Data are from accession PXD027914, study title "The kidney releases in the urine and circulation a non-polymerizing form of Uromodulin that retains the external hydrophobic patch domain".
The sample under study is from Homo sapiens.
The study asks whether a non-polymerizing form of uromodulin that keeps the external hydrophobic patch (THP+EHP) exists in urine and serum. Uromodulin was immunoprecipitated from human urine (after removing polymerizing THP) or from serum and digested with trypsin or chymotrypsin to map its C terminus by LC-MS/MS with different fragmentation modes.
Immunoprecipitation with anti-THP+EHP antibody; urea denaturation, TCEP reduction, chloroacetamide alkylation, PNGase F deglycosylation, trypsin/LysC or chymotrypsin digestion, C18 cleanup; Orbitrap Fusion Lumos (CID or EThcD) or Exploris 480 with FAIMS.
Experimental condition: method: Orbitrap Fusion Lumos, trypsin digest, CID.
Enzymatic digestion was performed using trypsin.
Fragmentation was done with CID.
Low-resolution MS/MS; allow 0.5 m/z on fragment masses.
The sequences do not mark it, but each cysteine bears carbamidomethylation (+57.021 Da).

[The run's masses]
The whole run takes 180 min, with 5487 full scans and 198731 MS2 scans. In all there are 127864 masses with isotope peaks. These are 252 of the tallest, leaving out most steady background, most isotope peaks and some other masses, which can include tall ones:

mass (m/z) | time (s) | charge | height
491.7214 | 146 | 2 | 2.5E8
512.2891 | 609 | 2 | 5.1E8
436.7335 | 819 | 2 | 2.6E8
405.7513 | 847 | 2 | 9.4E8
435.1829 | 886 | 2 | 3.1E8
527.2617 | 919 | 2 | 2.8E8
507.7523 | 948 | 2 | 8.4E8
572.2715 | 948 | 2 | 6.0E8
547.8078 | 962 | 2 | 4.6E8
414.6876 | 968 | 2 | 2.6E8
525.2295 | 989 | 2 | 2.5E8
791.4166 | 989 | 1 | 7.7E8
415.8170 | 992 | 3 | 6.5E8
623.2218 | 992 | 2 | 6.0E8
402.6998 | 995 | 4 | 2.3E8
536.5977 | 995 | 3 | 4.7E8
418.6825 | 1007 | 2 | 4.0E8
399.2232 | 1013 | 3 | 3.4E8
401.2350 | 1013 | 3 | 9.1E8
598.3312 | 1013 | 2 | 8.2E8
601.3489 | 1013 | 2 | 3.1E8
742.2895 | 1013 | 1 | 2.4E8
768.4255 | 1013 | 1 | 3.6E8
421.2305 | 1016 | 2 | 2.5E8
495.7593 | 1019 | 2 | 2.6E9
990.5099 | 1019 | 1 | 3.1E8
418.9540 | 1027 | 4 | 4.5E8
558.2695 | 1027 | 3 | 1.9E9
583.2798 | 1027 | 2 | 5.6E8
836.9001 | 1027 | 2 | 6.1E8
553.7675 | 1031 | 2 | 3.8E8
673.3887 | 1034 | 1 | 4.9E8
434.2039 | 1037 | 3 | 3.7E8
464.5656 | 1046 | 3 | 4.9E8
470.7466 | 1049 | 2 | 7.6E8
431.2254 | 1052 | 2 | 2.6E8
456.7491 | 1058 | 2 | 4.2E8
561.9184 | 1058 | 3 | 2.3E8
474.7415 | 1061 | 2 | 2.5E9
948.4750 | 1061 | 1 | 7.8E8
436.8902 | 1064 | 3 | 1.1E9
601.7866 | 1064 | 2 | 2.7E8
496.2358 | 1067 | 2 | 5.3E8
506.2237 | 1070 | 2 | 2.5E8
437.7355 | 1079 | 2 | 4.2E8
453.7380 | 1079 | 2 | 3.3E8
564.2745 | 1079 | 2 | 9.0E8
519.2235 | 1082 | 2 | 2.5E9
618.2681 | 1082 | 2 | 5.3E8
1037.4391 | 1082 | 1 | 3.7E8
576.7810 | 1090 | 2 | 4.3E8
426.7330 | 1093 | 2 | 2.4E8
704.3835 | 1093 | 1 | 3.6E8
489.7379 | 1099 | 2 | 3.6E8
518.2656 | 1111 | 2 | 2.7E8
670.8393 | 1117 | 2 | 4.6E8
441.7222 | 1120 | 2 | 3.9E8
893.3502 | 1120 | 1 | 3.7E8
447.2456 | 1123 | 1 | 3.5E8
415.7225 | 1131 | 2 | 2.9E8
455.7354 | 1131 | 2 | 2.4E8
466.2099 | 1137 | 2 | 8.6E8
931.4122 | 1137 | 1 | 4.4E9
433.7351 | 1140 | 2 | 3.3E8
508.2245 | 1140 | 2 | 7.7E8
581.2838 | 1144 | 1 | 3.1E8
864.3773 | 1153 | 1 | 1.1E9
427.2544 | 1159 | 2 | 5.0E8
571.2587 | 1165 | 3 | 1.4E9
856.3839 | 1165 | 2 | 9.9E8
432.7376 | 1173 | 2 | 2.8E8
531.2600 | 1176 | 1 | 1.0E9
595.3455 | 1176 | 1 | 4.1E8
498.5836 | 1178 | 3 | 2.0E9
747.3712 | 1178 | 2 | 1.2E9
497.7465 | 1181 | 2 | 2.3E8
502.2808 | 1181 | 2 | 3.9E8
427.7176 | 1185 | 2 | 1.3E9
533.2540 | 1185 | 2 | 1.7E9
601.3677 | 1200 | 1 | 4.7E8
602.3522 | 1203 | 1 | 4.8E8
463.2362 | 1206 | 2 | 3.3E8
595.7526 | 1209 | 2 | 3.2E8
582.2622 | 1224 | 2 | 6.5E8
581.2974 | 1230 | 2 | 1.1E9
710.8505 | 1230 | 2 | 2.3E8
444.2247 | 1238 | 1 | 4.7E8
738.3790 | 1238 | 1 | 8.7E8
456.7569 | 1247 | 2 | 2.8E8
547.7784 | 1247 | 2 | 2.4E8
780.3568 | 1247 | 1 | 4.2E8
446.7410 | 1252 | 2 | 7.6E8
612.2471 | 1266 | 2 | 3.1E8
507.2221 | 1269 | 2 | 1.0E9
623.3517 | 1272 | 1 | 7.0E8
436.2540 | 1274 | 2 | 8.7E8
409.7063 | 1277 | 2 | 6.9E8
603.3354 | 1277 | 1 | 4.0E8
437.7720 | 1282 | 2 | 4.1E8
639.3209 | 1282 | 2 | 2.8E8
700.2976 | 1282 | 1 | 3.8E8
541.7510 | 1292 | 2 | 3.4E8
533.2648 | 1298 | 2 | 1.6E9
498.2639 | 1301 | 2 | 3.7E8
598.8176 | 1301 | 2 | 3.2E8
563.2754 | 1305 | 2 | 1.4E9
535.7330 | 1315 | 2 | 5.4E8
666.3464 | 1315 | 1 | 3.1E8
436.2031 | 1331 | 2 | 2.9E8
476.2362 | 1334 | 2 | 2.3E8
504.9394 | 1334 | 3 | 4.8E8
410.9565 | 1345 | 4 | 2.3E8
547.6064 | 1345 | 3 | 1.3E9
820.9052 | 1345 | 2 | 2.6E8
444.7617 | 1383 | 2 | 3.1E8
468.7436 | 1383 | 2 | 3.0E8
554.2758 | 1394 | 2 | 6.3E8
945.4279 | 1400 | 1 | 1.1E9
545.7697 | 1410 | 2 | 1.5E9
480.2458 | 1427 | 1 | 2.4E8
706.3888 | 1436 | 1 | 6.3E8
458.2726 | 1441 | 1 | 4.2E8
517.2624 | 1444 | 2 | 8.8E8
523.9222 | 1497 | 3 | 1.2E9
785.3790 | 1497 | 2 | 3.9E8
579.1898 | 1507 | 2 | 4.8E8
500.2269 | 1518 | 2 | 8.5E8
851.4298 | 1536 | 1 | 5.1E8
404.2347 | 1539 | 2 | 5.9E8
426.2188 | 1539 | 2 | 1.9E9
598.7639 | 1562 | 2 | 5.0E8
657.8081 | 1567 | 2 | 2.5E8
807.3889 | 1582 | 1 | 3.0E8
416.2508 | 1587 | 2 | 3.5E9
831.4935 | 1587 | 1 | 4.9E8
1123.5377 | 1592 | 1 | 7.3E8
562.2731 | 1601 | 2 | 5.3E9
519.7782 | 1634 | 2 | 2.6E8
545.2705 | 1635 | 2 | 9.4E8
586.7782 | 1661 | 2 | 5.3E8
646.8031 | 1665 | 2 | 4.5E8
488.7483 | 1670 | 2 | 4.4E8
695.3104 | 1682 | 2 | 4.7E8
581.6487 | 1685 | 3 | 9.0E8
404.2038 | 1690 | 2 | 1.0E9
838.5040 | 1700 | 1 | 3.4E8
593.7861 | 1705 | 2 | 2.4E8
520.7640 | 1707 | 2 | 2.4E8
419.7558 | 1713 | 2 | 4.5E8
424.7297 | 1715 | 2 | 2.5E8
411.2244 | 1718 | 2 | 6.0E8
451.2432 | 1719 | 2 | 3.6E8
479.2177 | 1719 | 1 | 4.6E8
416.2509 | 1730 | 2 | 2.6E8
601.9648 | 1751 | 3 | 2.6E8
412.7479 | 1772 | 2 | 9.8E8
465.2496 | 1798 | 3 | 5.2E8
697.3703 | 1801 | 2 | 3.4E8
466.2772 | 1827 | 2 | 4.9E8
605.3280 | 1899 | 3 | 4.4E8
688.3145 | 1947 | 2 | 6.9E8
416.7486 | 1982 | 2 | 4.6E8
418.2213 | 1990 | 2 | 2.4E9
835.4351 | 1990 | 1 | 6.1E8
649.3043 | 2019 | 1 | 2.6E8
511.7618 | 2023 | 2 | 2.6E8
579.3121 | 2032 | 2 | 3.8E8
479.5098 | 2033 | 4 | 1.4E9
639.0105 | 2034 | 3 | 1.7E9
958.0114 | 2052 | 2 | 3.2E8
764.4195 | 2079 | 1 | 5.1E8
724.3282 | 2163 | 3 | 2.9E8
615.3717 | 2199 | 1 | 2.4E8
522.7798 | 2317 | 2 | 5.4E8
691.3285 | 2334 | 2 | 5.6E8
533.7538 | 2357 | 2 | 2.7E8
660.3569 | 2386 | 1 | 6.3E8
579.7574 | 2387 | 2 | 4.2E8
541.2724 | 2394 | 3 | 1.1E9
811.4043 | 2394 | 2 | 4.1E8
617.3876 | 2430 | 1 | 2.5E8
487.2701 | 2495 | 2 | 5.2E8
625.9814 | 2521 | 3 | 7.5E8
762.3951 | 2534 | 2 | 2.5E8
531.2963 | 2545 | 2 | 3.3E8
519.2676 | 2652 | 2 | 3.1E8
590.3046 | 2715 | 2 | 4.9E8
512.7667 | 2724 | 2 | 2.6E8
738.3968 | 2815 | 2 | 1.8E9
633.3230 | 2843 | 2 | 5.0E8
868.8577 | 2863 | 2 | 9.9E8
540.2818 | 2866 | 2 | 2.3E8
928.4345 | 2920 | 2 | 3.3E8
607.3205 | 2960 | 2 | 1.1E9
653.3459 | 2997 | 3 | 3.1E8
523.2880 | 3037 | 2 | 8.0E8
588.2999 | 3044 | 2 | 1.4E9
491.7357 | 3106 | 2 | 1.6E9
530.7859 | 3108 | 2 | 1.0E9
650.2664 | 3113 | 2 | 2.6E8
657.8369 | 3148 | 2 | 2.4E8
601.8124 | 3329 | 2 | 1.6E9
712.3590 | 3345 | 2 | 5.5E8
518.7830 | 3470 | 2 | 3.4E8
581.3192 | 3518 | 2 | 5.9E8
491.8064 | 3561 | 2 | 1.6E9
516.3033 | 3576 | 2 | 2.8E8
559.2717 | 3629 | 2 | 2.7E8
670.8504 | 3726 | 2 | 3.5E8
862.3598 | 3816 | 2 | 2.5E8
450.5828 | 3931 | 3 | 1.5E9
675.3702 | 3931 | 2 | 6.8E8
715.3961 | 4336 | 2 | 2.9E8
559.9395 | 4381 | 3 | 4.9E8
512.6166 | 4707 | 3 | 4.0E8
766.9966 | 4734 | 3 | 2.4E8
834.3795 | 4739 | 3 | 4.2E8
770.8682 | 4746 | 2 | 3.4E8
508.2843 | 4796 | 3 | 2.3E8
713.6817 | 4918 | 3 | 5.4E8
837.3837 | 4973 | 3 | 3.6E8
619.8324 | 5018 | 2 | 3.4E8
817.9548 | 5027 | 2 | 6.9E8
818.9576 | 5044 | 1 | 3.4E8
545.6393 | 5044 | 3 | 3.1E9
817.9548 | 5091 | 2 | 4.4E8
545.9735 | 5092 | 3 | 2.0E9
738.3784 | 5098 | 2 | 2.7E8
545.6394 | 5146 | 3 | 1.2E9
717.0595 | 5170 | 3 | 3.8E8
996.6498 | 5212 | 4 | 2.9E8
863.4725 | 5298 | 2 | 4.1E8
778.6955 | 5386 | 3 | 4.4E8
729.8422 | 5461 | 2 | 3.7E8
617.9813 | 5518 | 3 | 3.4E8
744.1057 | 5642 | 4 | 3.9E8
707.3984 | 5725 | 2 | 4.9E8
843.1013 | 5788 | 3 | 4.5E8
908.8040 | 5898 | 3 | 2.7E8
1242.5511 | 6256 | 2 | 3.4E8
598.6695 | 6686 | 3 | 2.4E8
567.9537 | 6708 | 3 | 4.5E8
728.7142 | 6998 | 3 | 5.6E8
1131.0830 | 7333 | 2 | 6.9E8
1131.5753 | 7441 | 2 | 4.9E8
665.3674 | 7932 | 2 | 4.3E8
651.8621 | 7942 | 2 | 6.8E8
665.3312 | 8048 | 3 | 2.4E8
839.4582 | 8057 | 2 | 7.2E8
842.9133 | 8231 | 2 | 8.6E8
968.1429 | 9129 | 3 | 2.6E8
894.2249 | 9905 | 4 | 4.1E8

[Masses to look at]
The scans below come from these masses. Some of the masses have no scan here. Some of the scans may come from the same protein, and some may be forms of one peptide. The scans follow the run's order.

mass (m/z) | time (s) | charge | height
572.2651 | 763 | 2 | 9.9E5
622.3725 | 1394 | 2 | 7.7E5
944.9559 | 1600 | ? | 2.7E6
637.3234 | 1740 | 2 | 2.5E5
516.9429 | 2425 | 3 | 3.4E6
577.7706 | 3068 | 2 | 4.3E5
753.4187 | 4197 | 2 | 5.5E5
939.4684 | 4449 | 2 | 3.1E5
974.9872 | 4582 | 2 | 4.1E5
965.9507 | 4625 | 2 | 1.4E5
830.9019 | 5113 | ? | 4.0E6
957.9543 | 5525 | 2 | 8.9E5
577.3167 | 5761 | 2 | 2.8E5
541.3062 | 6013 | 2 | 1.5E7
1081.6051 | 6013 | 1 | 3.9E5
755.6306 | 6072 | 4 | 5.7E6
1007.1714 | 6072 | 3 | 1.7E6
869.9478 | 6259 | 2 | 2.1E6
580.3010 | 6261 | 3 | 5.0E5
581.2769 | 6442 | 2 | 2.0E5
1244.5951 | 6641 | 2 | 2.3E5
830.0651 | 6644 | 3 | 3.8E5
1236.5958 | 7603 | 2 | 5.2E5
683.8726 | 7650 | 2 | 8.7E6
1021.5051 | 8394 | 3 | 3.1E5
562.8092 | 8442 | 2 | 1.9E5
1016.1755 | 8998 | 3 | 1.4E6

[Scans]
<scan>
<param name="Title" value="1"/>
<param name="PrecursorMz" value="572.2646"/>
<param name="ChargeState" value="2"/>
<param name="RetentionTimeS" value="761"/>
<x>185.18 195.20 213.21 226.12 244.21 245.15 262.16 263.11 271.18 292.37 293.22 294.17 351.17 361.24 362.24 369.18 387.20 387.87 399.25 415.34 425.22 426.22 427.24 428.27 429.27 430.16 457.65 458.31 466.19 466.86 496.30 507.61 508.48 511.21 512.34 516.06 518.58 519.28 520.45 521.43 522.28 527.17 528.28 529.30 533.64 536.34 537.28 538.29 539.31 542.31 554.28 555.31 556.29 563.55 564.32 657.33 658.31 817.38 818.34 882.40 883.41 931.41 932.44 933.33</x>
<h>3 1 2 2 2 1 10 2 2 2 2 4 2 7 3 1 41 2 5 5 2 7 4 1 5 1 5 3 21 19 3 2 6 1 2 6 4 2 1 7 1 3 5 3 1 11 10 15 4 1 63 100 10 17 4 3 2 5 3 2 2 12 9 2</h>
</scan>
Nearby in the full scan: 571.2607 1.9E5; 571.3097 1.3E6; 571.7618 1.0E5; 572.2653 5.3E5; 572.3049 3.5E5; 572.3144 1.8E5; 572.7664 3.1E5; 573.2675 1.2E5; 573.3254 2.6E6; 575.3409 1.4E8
Rank 1: LVNCEEHSR
Posterior probability: 0.99
Peak identities:
a2 185.18
b2 213.21
y2 262.16
y3 399.25
y7²⁺ 466.19
y4 528.28
prec-H2O²⁺ 563.55
y5 657.33
y5+i 658.31
y6 817.38
b7 882.40
y7 931.41
y7+i 932.44

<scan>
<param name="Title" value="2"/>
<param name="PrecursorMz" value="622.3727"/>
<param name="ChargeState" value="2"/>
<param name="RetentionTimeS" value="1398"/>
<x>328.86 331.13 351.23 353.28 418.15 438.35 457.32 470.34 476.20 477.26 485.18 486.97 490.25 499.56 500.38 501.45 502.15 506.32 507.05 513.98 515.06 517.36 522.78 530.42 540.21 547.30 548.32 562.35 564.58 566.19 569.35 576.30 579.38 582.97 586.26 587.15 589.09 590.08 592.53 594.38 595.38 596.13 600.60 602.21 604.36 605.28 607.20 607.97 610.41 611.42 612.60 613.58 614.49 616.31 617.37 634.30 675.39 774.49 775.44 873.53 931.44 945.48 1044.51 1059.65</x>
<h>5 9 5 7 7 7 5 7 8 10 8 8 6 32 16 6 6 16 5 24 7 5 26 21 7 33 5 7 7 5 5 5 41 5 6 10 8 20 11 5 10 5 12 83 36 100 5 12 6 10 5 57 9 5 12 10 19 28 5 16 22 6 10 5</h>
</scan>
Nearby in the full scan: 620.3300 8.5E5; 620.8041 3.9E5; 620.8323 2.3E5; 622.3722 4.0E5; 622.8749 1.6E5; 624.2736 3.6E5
Rank 1: AISVVVKPSSTR
Posterior probability: 0.99
Peak identities:
b4-H2O 353.28
b5 470.34
y9²⁺ 486.97
y5 547.30
y5+i 548.32
b6 569.35
y11²⁺ 587.15
prec-H2O²⁺ 613.58
y6 675.39
y7 774.49
y7+i 775.44
y8 873.53
y10 1059.65

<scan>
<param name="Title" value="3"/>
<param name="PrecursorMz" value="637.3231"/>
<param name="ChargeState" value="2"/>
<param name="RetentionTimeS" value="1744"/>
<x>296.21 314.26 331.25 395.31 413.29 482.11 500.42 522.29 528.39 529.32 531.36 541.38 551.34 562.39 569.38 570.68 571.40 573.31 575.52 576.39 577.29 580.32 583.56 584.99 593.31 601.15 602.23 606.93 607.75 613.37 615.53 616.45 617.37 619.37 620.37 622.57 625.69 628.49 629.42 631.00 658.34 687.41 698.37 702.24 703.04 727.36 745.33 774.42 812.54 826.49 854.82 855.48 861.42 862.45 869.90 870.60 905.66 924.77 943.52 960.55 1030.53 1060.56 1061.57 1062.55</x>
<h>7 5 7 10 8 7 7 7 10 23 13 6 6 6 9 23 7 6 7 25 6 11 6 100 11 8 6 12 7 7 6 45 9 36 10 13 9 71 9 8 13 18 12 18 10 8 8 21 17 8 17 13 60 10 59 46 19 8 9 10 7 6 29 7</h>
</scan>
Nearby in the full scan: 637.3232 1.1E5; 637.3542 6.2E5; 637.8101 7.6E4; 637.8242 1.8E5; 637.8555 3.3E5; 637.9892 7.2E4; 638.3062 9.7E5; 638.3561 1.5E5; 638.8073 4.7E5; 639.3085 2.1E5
Rank 1: NVKENIQDNIS
Posterior probability: 0.75
Peak identities:
a3 314.26
b9²⁺ 528.39
y5 576.39
y5+i 577.29
y10²⁺ 580.32
b10²⁺ or b5 584.99
prec-H2O²⁺ 628.49
b6 698.37
b7 826.49
y9 1060.56

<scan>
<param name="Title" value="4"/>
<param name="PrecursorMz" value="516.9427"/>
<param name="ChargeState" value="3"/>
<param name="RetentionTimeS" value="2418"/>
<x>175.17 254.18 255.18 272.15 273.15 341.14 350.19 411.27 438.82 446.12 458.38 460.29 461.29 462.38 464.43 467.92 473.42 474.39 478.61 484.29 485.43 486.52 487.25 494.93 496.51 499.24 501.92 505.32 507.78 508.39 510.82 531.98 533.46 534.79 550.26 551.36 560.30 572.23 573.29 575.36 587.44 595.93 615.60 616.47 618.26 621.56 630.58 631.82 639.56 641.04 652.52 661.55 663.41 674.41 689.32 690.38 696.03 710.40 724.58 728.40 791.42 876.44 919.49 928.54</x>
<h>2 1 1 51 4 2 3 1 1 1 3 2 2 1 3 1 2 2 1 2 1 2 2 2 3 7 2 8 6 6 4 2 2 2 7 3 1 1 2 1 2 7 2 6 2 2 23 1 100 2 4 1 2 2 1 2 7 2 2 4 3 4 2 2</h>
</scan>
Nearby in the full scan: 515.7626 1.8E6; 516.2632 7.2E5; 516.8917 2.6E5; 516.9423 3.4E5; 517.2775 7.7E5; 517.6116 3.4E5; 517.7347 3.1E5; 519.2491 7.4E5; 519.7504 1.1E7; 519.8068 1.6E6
Rank 1: TGSLQQLTVHPDPR
Posterior probability: 0.99
Peak identities:
y1 175.17
y2 272.15
b10²⁺ 533.46
y10²⁺ 595.93
b12-H2O²⁺ 630.58
b12²⁺ 639.56
y11²⁺ 652.52
y12²⁺ 696.03
b7 728.40

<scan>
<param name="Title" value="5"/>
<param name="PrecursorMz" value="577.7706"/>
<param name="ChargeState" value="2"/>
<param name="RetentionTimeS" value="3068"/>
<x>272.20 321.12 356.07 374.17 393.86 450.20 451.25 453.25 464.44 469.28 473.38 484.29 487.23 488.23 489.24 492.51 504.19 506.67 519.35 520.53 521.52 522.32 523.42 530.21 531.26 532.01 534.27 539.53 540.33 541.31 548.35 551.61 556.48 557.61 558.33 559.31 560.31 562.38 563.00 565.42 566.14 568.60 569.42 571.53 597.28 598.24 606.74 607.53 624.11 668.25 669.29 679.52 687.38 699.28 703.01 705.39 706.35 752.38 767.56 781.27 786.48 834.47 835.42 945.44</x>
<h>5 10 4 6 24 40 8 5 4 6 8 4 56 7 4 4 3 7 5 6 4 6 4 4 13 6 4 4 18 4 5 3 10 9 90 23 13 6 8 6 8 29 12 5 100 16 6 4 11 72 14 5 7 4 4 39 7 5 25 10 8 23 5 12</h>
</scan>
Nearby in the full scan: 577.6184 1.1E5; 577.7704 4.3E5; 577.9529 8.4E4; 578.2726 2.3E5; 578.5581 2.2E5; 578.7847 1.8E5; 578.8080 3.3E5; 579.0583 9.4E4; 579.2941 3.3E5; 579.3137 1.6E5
Rank 1: SSQALAFESSAG
Posterior probability: 0.90
Peak identities:
y4 321.12
b4 374.17
y5 450.20
y5+i 451.25
b5-H2O 469.28
b5 487.23
b5+i 488.23
b6-H2O 540.33
b6 558.33
b6+i 559.31
prec-H2O²⁺ 568.60
y6 597.28
y6+i 598.24
y7 668.25
y7+i 669.29
b7-H2O 687.38
b7 705.39
b7+i 706.35
y8 781.27
b8 834.47
b8+i 835.42

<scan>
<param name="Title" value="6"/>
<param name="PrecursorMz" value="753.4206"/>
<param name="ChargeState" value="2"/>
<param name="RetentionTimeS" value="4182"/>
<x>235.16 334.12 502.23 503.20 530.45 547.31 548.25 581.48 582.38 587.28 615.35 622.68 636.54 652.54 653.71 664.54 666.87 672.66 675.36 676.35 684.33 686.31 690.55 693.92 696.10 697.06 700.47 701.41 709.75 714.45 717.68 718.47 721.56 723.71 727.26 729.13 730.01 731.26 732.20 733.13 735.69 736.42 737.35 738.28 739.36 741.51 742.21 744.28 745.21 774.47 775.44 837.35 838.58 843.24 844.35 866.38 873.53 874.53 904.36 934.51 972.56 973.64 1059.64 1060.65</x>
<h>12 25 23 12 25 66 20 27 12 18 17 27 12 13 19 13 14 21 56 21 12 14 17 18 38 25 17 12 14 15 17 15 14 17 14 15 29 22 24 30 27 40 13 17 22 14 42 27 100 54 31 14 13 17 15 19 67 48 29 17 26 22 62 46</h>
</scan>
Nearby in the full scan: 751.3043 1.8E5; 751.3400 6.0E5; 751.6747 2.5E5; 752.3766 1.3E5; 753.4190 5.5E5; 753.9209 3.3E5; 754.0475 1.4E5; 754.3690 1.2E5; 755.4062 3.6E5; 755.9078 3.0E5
Compared with scan 2, this peptide measures about 262.10 Da heavier. Recurring here: scan 2's y5, y6, y7, y8 and y10.
Rank 1: DFAISVVVKPSSTR
Posterior probability: 0.99
Peak identities:
a2 235.16
b3 334.12
y10²⁺ 530.45
y5 547.31
y5+i 548.25
b6-H2O 615.35
y6 675.36
y6+i 676.35
y13²⁺ 696.10
b7-H2O 714.45
prec-H2O²⁺ 744.28
y7 774.47
y7+i 775.44
y8 873.53
y8+i 874.53
y9 972.56
y10 1059.64
y10+i 1060.65

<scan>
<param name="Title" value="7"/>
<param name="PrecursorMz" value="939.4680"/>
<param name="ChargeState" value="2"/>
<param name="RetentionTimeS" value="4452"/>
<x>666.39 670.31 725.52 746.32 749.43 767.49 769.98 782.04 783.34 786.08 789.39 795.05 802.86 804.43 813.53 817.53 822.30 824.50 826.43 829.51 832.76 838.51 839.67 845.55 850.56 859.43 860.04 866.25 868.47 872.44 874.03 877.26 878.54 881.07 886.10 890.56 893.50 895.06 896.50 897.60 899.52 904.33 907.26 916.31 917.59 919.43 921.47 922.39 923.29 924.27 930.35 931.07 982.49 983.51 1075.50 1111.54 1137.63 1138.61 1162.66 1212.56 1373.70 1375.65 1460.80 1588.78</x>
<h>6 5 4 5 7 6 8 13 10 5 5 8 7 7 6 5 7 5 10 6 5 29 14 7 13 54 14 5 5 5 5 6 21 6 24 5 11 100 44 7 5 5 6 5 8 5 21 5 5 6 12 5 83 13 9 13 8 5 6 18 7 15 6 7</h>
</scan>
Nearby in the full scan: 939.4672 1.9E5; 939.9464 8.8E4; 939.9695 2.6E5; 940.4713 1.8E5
Rank 1: IILYYTEPGSHVSQEAA
Posterior probability: 0.99
Peak identities:
b5 666.39
b6-H2O 749.43
b6 767.49
y14²⁺ 769.98
b14²⁺ 795.05
y15²⁺ 826.43
b15-H2O²⁺ 850.56
b15²⁺ 859.43
b7-H2O 878.54
b16-H2O²⁺ 886.10
b16²⁺ 895.06
b7 896.50
b7+i 897.60
prec-H2O²⁺ 930.35
y10 982.49
y10+i 983.51
y11 1111.54
b10 1137.63
b10+i 1138.61
y12 1212.56
b12 1373.70
y13 1375.65
b13 1460.80
b14 1588.78

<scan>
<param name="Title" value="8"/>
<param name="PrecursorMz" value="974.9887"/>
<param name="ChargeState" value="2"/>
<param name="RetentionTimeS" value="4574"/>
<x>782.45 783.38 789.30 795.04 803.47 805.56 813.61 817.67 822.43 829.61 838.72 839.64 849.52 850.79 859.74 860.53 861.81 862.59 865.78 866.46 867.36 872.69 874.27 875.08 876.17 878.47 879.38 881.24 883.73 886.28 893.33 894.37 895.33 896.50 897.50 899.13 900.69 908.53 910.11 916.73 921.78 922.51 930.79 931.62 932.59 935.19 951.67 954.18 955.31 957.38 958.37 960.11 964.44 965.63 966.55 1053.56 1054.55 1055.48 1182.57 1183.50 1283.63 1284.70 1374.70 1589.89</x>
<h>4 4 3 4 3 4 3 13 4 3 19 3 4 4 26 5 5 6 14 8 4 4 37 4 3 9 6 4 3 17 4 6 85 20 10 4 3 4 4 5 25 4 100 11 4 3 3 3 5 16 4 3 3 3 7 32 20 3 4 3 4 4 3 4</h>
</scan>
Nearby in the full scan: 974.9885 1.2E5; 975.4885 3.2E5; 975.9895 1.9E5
Relative to scan 7, this peptide measures about 71.04 Da heavier. Recurring here: that scan's b15²⁺ and b16²⁺. Moved by the same mass: scan 7's y10 to 1053.56 (y11 here), y11 to 1182.57 (y12 here), y12 to 1283.63 (y13 here).
Rank 1: IILYYTEPGSHVSQEAAA
Posterior probability: 0.99
Peak identities:
b15²⁺ 859.74
b7-H2O 878.47
b7-H2O+i 879.38
b16²⁺ 895.33
b17²⁺ 930.79
a8 965.63
y11 1053.56
y11+i 1054.55
y12 1182.57
y12+i 1183.50
y13 1283.63
y13+i 1284.70

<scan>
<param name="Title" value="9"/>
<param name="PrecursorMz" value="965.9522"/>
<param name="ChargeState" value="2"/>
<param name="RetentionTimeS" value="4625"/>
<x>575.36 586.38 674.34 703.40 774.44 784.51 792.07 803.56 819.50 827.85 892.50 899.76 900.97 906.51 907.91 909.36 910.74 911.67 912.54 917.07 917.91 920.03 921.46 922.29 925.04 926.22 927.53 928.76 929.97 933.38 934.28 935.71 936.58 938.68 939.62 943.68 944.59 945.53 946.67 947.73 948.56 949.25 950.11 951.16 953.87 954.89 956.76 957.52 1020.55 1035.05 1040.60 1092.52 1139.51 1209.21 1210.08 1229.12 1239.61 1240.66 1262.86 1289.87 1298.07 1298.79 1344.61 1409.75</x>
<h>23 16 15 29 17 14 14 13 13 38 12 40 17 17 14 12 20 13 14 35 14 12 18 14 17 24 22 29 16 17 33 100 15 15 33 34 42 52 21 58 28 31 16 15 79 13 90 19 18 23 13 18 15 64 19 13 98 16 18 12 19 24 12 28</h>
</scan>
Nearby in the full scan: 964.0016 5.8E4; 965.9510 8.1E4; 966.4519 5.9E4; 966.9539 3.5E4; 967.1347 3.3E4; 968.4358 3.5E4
Rank 1: FESSAGIFM[Oxidation]GNAGATGLER
Posterior probability: 0.99
Peak identities:
y5 575.36
b7-H2O 674.34
y7 703.40
y8 774.44
y16²⁺ 784.51
y17²⁺ 827.85
y18²⁺ 892.50
y10-H2O 927.53
y10 945.53
y10+i 946.67
prec-H2O²⁺ 956.76
y11 1092.52
b11-H2O 1139.51
y12 1239.61
y12+i 1240.66
y14 1409.75

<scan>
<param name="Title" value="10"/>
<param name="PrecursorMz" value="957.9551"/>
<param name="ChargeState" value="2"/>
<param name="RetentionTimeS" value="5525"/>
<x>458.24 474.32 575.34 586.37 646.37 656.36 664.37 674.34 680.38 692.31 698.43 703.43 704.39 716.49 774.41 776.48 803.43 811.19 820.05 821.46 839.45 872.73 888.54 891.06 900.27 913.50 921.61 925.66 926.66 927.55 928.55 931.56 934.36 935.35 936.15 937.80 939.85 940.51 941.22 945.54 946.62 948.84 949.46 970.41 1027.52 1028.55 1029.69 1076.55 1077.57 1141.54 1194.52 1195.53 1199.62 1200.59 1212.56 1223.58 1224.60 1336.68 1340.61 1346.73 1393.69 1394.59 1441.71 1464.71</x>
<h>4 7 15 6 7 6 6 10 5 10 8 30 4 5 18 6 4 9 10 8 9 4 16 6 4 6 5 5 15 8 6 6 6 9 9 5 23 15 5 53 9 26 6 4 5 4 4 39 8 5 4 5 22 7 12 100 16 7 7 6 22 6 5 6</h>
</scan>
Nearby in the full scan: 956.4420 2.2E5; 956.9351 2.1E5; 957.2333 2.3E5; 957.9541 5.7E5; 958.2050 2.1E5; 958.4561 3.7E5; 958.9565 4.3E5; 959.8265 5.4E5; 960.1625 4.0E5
Relative to scan 9, this peptide measures about 15.99 Da lighter. Recurring here: scan 9's y5, y7, y8 and y10. Shifted by that mass, divided by the ion's charge: that scan's y11 to 1076.55, y12 to 1223.58, y14 to 1393.69, y16²⁺ to 776.48, y17²⁺ to 820.05.
Rank 1: FESSAGIFMGNAGATGLER
Posterior probability: 0.99
Peak identities:
y4 474.32
y5 575.34
y6 646.37
a7 664.37
b7-H2O 674.34
b7 692.31
y7 703.43
y7+i 704.39
y8 774.41
y16²⁺ 776.48
y17²⁺ 820.05
b8-H2O 821.46
b8 839.45
y9 888.54
y10 945.54
y10+i 946.62
prec-H2O²⁺ 948.84
b9 970.41
b10 1027.52
y11 1076.55
y11+i 1077.57
b11 1141.54
b12-H2O 1194.52
b12-NH3 1195.53
b12 1212.56
y12 1223.58
y12+i 1224.60
y13 1336.68
b14 1340.61
y14 1393.69
y14+i 1394.59
b15 1441.71
y15 1464.71

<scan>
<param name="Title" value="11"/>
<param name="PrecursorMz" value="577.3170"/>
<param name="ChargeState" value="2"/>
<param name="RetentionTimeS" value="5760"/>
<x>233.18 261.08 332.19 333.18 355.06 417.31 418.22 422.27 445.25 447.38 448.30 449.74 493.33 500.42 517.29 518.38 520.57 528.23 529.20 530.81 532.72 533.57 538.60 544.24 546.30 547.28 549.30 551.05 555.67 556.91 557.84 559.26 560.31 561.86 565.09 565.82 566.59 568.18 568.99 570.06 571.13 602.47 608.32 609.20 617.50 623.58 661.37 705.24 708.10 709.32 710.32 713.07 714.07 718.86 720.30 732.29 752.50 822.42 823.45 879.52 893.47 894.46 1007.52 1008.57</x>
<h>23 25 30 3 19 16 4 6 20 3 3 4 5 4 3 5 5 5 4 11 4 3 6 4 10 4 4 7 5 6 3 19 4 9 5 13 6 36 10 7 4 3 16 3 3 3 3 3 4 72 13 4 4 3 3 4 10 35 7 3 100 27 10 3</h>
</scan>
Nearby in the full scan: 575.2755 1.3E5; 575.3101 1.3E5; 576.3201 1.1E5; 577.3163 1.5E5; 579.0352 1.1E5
Rank 1: LFAITDAFQK
Posterior probability: 0.99
Peak identities:
a2 233.18
b2 261.08
b3 332.19
y6²⁺ 355.06
a4 417.31
y3 422.27
b4 445.25
y4 493.33
b5-H2O 528.23
b5 546.30
b5+i 547.28
prec-H2O²⁺ 568.18
y5 608.32
y5+i 609.20
b6 661.37
y6 709.32
y6+i 710.32
b7 732.29
y7 822.42
y7+i 823.45
b8 879.52
y8 893.47
y8+i 894.46
b9 1007.52
b9+i 1008.57

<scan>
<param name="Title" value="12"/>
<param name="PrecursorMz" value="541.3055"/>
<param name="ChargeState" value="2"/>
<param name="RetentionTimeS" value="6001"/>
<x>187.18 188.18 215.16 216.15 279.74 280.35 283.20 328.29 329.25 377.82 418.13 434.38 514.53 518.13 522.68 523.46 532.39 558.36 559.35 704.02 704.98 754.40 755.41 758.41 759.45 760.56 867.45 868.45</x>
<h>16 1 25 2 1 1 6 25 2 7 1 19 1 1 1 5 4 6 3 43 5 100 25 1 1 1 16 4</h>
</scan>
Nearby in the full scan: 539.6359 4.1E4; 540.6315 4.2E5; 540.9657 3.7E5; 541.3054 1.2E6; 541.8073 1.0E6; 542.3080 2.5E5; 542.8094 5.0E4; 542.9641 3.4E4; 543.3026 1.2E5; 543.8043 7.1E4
Rank 1: TLIPSTFFR
Posterior probability: 0.98
Peak identities:
a2 187.18
b2 215.16
b3 328.29
y6²⁺ 377.82
y7²⁺ 434.38
prec-H2O²⁺ 532.39
y6 754.40
y6+i 755.41
y7 867.45
y7+i 868.45

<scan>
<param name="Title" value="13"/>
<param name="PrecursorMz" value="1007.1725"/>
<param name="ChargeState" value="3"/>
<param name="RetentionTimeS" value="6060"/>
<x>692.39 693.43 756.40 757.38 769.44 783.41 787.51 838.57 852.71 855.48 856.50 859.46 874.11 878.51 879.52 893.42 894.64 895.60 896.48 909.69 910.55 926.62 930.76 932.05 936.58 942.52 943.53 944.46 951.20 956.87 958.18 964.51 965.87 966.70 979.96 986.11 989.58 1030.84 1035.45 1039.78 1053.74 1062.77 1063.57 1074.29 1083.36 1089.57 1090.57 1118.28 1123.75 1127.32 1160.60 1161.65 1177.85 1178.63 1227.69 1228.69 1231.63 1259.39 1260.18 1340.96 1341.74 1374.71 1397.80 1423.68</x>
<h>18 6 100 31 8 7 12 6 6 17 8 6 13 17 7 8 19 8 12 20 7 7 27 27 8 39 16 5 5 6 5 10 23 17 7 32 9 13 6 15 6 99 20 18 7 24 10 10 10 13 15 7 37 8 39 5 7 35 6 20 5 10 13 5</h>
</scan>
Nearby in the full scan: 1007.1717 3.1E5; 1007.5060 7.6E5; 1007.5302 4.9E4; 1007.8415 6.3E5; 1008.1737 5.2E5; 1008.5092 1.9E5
Compared with scan 7, the neutral mass is about 1141.57 Da heavier. Recurring here: scan 7's b7 and b15²⁺. Moved by the same mass, divided by the ion's charge: scan 7's y14²⁺ to 1340.96 (y24²⁺ here).
Rank 1: IILYYTEPGSHVSQEAAAFSVPVM[Oxidation]THR
Posterior probability: 0.99
Peak identities:
y6 756.40
y6+i 757.38
y7 855.48
y7+i 856.50
b15²⁺ 859.46
b7-H2O 878.51
b7-H2O+i 879.52
b7 896.48
b17²⁺ 930.76
y25³⁺ 932.05
y8 942.52
y8+i 943.53
b18²⁺ 965.87
b19²⁺ 1039.78
y20²⁺ 1062.77
b20-H2O²⁺ 1074.29
y9 1089.57
y9+i 1090.57
b21-H2O²⁺ 1123.75
y21²⁺ 1127.32
y10 1160.60
y10+i 1161.65
y22²⁺ 1177.85
y11 1231.63
y23²⁺ 1259.39
y24²⁺ 1340.96

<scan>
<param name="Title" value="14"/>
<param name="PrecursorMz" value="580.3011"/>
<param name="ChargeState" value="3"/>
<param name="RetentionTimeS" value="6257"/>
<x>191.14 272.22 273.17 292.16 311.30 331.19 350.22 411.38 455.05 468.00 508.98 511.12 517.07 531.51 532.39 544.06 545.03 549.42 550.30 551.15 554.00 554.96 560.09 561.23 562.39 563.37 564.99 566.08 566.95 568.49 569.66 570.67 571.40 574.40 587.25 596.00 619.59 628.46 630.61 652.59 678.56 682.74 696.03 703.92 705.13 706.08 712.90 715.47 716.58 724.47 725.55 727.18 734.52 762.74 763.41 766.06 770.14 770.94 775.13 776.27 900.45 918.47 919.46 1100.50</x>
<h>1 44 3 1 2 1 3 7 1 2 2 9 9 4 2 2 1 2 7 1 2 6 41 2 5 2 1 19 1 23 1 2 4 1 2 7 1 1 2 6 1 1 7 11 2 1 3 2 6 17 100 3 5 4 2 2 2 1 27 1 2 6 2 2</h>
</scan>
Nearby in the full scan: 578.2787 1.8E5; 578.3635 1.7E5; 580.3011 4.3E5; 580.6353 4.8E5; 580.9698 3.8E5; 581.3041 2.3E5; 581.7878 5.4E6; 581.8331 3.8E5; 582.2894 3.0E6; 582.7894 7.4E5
Compared with scan 4, this peptide measures about 190.08 Da heavier. Shared peaks include that scan's y2, y10²⁺, y11²⁺ and y12²⁺. Moved by the same mass, divided by the ion's charge: scan 4's b7 to 918.47 (b8 here), b12²⁺ to 734.52 (b13²⁺ here).
Rank 1: [Carbamyl]-FTGSLQQLTVHPDPR
Posterior probability: 0.85
Peak identities:
y2 272.22
y7²⁺ 411.38
y14-H2O³⁺ 511.12
y14³⁺ 517.07
b5 549.42
b10²⁺ 560.09
y10²⁺ 596.00
y11²⁺ 652.59
y12²⁺ 696.03
y13²⁺ 724.47
b13-H2O²⁺ 725.55
b13²⁺ 734.52
y14-H2O²⁺ 766.06
y14²⁺ 775.13
b8 918.47
b8+i 919.46
b10-H2O 1100.50

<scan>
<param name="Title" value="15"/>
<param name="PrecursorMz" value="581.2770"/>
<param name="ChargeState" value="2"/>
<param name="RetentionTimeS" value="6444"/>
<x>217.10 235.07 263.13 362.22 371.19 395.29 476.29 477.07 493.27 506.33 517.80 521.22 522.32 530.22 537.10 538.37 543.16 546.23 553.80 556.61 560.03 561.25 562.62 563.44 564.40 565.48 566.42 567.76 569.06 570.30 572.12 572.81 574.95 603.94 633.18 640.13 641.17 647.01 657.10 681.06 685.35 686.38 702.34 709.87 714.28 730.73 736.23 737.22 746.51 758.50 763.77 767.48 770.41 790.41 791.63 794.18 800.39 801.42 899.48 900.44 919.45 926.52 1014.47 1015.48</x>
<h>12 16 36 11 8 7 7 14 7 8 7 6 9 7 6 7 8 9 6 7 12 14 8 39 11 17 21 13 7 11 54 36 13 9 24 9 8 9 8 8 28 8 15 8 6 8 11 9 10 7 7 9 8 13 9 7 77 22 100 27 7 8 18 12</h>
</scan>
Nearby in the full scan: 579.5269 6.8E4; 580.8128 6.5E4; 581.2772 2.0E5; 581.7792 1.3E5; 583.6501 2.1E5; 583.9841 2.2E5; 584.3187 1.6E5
Rank 1: FDVDYDFLK
Posterior probability: 0.99
Peak identities:
a2 235.07
b2 263.13
b3 362.22
b4 477.07
y4 522.32
prec-H2O²⁺ 572.12
y5 685.35
y5+i 686.38
y6 800.39
y6+i 801.42
y7 899.48
y7+i 900.44
y8 1014.47

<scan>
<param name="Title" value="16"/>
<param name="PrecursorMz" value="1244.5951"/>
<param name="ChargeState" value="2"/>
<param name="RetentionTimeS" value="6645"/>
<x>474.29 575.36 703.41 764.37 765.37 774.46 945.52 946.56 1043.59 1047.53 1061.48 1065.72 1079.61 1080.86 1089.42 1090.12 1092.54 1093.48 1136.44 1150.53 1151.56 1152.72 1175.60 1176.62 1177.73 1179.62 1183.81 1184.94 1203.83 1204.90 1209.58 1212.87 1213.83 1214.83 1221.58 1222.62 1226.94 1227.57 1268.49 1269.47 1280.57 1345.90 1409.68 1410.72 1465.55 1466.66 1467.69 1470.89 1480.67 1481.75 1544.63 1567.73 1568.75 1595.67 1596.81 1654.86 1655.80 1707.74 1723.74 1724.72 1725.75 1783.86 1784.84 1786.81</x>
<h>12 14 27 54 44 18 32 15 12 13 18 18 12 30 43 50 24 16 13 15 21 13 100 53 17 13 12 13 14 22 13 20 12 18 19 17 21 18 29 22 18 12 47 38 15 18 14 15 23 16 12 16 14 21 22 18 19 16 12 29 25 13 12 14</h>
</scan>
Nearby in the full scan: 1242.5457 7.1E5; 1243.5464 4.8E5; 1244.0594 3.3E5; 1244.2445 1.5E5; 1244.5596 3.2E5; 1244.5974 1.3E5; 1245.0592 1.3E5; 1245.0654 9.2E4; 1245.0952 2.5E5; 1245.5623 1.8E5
Against scan 9, this peptide measures about 557.29 Da heavier. Shared peaks include that scan's y5, y7, y8, y10, y11 and y14.
Rank 1: SSQALAFESSAGIFM[Oxidation]GNAGATGLER
Posterior probability: 0.99
Peak identities:
y4 474.29
y5 575.36
y7 703.41
y8 774.46
y10 945.52
y10+i 946.56
b11-H2O 1061.48
b11 1079.61
y11 1092.54
y11+i 1093.48
b12 1136.44
y12-H2O 1221.58
y14 1409.68
y14+i 1410.72
y15 1480.67
y15+i 1481.75
y16 1567.73
y16+i 1568.75
y17 1654.86
y17+i 1655.80
y18 1783.86
y18+i 1784.84

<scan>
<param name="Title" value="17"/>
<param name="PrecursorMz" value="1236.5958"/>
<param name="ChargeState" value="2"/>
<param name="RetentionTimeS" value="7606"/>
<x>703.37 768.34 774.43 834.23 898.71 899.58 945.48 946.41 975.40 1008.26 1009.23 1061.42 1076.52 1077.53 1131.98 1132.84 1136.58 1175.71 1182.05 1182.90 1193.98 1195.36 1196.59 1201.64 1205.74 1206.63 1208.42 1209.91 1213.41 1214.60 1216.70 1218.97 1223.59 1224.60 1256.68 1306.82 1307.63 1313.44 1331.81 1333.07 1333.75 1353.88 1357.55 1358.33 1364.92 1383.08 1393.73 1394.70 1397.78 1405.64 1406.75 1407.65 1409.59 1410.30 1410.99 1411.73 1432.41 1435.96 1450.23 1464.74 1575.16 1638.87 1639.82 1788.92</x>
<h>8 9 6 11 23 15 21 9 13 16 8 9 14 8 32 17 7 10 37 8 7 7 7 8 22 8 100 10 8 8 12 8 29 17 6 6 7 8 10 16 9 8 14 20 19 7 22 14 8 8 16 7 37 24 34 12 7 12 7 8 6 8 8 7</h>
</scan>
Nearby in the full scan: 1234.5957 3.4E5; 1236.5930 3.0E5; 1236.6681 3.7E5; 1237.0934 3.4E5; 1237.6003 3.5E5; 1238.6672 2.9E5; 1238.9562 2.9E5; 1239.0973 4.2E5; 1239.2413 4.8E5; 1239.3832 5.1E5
Compared with scan 16, the neutral mass is about 16.00 Da lighter. Shared peaks include that scan's b12, y7, y8 and y10. Moved by the same mass: scan 16's y11 to 1076.52, y14 to 1393.73, y15 to 1464.74, y17 to 1638.87.
Rank 1: SSQALAFESSAGIFMGNAGATGLER
Posterior probability: 0.90
Peak identities:
y7 703.37
y8 774.43
y10 945.48
y10+i 946.41
b11-H2O 1061.42
y11 1076.52
y11+i 1077.53
b12 1136.58
y12 1223.59
y12+i 1224.60
y14 1393.73
y14+i 1394.70
y15 1464.74
y17 1638.87
y17+i 1639.82

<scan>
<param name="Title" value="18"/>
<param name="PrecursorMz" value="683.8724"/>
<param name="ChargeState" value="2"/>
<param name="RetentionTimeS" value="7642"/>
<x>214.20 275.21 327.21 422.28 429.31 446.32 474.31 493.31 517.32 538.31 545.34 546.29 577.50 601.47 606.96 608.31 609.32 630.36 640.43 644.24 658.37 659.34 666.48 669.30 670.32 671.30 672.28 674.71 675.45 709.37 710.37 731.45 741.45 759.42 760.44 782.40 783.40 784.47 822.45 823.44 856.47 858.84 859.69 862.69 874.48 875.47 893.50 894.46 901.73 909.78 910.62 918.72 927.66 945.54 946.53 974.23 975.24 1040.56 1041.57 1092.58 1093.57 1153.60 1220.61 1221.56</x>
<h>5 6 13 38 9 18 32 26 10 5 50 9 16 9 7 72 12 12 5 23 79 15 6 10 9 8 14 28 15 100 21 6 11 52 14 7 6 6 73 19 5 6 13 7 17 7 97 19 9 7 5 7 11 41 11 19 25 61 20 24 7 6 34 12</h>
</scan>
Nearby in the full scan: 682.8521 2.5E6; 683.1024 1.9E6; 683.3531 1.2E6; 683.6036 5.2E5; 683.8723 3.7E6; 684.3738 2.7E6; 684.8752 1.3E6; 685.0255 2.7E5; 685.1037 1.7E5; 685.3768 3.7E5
Relative to scan 11, this peptide measures about 213.11 Da heavier. Recurring here: that scan's y3, y4, y5, y6, y7 and y8. Moved by the same mass: that scan's b2 to 474.31 (b5 here), b3 to 545.34 (b6 here), b4 to 658.37 (b7 here), b5 to 759.42 (b8 here), b6 to 874.48 (b9 here).
Rank 1: GGVLFAITDAFQK
Posterior probability: 0.99
Peak identities:
b3 214.20
y2 275.21
b4 327.21
y3 422.28
a5 446.32
b5 474.31
y4 493.31
a6 517.32
b6 545.34
b6+i 546.29
y10²⁺ 577.50
y5 608.31
y5+i 609.32
b7-H2O 640.43
b7 658.37
b7+i 659.34
prec-H2O²⁺ 674.71
y6 709.37
y6+i 710.37
a8 731.45
b8-H2O 741.45
b8 759.42
b8+i 760.44
y7 822.45
y7+i 823.44
b9-H2O 856.47
b9 874.48
y8 893.50
y8+i 894.46
b10 945.54
b10+i 946.53
y9 1040.56
y9+i 1041.57
b11 1092.58
b11+i 1093.57
y10 1153.60
b12 1220.61
b12+i 1221.56

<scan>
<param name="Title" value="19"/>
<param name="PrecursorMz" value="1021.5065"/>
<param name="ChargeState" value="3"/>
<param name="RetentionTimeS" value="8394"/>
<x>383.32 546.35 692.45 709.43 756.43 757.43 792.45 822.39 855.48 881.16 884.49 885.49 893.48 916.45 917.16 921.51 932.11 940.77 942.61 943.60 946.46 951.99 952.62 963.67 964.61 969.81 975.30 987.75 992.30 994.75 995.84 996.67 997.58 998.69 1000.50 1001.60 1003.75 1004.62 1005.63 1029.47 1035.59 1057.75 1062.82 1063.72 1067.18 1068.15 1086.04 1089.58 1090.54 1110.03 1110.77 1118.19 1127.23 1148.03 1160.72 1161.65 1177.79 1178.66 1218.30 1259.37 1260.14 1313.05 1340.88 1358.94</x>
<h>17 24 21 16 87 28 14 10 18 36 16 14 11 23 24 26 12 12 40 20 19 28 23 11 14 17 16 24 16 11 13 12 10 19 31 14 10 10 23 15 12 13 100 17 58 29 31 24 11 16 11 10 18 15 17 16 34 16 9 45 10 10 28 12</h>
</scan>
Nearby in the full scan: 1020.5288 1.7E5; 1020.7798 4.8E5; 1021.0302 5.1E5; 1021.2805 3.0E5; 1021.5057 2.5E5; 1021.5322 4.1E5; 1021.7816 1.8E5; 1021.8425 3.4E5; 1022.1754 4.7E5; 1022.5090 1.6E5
Rank 1: [Carbamyl]-IILYYTEPGSHVSQEAAAFSVPVM[Oxidation]THR
Posterior probability: 0.35
Peak identities:
b3 383.32
b4 546.35
b5 709.43
y6 756.43
y6+i 757.43
b6-H2O 792.45
y7 855.48
b15²⁺ 881.16
b16²⁺ 916.45
b7-H2O 921.51
y25³⁺ 932.11
y8 942.61
y8+i 943.60
b17²⁺ 951.99
y26³⁺ 969.81
b18²⁺ 987.75
y20²⁺ 1062.82
y9 1089.58
y9+i 1090.54
y21²⁺ 1127.23
y10 1160.72
y10+i 1161.65
y22²⁺ 1177.79
y23²⁺ 1259.37
y24²⁺ 1340.88

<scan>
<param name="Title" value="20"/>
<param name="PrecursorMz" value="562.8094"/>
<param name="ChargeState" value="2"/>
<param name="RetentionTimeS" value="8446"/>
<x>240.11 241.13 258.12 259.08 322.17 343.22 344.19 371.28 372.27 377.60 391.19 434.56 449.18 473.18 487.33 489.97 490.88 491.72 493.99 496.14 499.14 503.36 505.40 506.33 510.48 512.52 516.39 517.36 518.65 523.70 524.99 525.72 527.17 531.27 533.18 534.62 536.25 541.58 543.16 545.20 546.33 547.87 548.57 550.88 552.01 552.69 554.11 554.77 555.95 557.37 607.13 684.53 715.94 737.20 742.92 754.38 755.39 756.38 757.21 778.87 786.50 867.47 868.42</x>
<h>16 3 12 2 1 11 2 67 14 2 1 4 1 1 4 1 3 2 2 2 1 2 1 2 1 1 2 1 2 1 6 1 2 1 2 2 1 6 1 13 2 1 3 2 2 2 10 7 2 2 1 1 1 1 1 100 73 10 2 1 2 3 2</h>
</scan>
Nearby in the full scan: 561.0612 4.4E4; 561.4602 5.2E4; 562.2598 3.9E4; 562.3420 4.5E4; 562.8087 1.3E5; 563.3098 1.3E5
Relative to scan 12, this peptide measures about 43.01 Da heavier. Shared peaks include scan 12's y6, y6²⁺ and y7. Shifted by that mass: that scan's b2 to 258.12, b3 to 371.28.
Rank 1: [Carbamyl]-TLIPSTFFR
Posterior probability: 0.85
Peak identities:
b2-H2O 240.11
b2 258.12
a3 343.22
b3 371.28
b3+i 372.27
y6²⁺ 377.60
y8²⁺ 490.88
prec-H2O²⁺ 554.11
y6 754.38
y7 867.47
y7+i 868.42

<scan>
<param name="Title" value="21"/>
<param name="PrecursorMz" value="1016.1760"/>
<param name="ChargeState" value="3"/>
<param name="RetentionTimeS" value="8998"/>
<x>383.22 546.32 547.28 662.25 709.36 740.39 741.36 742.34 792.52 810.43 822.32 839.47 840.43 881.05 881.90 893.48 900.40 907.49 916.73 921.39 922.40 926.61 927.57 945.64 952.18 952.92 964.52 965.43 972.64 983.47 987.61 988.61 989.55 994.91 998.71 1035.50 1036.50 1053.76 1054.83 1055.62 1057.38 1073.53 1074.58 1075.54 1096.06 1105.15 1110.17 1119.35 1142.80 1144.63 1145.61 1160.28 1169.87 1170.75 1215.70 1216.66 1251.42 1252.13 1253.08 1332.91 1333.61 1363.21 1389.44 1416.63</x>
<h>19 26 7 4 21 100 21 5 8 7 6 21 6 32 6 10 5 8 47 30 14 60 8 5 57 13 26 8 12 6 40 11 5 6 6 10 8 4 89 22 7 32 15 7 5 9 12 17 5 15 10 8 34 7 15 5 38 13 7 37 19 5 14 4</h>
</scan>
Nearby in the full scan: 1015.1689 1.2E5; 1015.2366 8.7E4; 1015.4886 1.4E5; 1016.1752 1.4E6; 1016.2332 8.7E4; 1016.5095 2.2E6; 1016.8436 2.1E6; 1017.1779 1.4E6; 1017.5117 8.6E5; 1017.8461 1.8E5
Rank 1: [Carbamyl]-IILYYTEPGSHVSQEAAAFSVPVMTHR
Posterior probability: 0.90
Peak identities:
b3 383.22
b4 546.32
b4+i 547.28
b5 709.36
y6 740.39
y6+i 741.36
b6-H2O 792.52
b6 810.43
y7 839.47
y7+i 840.43
b15²⁺ 881.05
b16-H2O²⁺ 907.49
b16²⁺ 916.73
b7-H2O 921.39
b7-H2O+i 922.40
y8 or y25³⁺ 926.61
b17²⁺ 952.18
y26³⁺ 964.52
b18²⁺ 987.61
y20²⁺ 1054.83
y9 1073.53
y9+i 1074.58
y21-H2O²⁺ 1110.17
y21²⁺ 1119.35
y10 1144.63
y10+i 1145.61
y22²⁺ 1169.87
y11 1215.70
y11+i 1216.66
y23²⁺ 1251.42
b23²⁺ 1252.13
y24²⁺ 1332.91
y25²⁺ 1389.44
b12 1416.63

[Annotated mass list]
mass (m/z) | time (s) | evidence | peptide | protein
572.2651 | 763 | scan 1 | LVNCEEHSR | COL15A1
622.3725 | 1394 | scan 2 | AISVVVKPSSTR | COL15A1
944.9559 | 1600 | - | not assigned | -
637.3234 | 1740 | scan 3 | NVKENIQDNIS (uncertain) | ITIH2, if the peptide is right
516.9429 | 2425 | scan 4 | TGSLQQLTVHPDPR | COL15A1
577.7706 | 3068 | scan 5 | SSQALAFESSAG | COL15A1
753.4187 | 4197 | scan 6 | DFAISVVVKPSSTR | COL15A1
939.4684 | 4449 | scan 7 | IILYYTEPGSHVSQEAA | COL15A1
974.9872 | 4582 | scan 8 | IILYYTEPGSHVSQEAAA | COL15A1
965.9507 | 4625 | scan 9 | FESSAGIFM[Oxidation]GNAGATGLER | COL15A1
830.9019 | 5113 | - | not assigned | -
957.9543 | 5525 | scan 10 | FESSAGIFMGNAGATGLER | COL15A1
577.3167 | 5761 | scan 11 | LFAITDAFQK | COL15A1
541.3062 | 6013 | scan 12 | TLIPSTFFR | COL15A1
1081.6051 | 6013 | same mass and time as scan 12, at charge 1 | TLIPSTFFR | COL15A1
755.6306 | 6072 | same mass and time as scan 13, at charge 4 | IILYYTEPGSHVSQEAAAFSVPVM[Oxidation]THR | COL15A1
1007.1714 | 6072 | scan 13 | IILYYTEPGSHVSQEAAAFSVPVM[Oxidation]THR | COL15A1
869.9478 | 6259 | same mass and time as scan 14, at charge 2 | [Carbamyl]-FTGSLQQLTVHPDPR | COL15A1
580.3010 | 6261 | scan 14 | [Carbamyl]-FTGSLQQLTVHPDPR | COL15A1
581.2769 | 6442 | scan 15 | FDVDYDFLK | ITIH2
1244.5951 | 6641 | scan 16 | SSQALAFESSAGIFM[Oxidation]GNAGATGLER | COL15A1
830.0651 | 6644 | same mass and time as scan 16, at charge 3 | SSQALAFESSAGIFM[Oxidation]GNAGATGLER | COL15A1
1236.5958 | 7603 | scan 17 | SSQALAFESSAGIFMGNAGATGLER | COL15A1
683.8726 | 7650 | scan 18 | GGVLFAITDAFQK | COL15A1
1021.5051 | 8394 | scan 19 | [Carbamyl]-IILYYTEPGSHVSQEAAAFSVPVM[Oxidation]THR (only a guess) | COL15A1, if the peptide is right
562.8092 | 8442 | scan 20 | [Carbamyl]-TLIPSTFFR | COL15A1
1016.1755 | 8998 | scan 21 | [Carbamyl]-IILYYTEPGSHVSQEAAAFSVPVMTHR | COL15A1

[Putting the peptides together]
- Scans 1, 2, 4, 5, 6, 7, 8, 9, 10, 11, 12, 13, 14, 16, 17, 18, 20 and 21: 14 peptides of Collagen alpha-1(XV) chain (COL15A1, P39059). These scans cover residues 81-116, 134-160, 176-184 and 190-229 of its 1388 residues. Scan 19 may belong here too.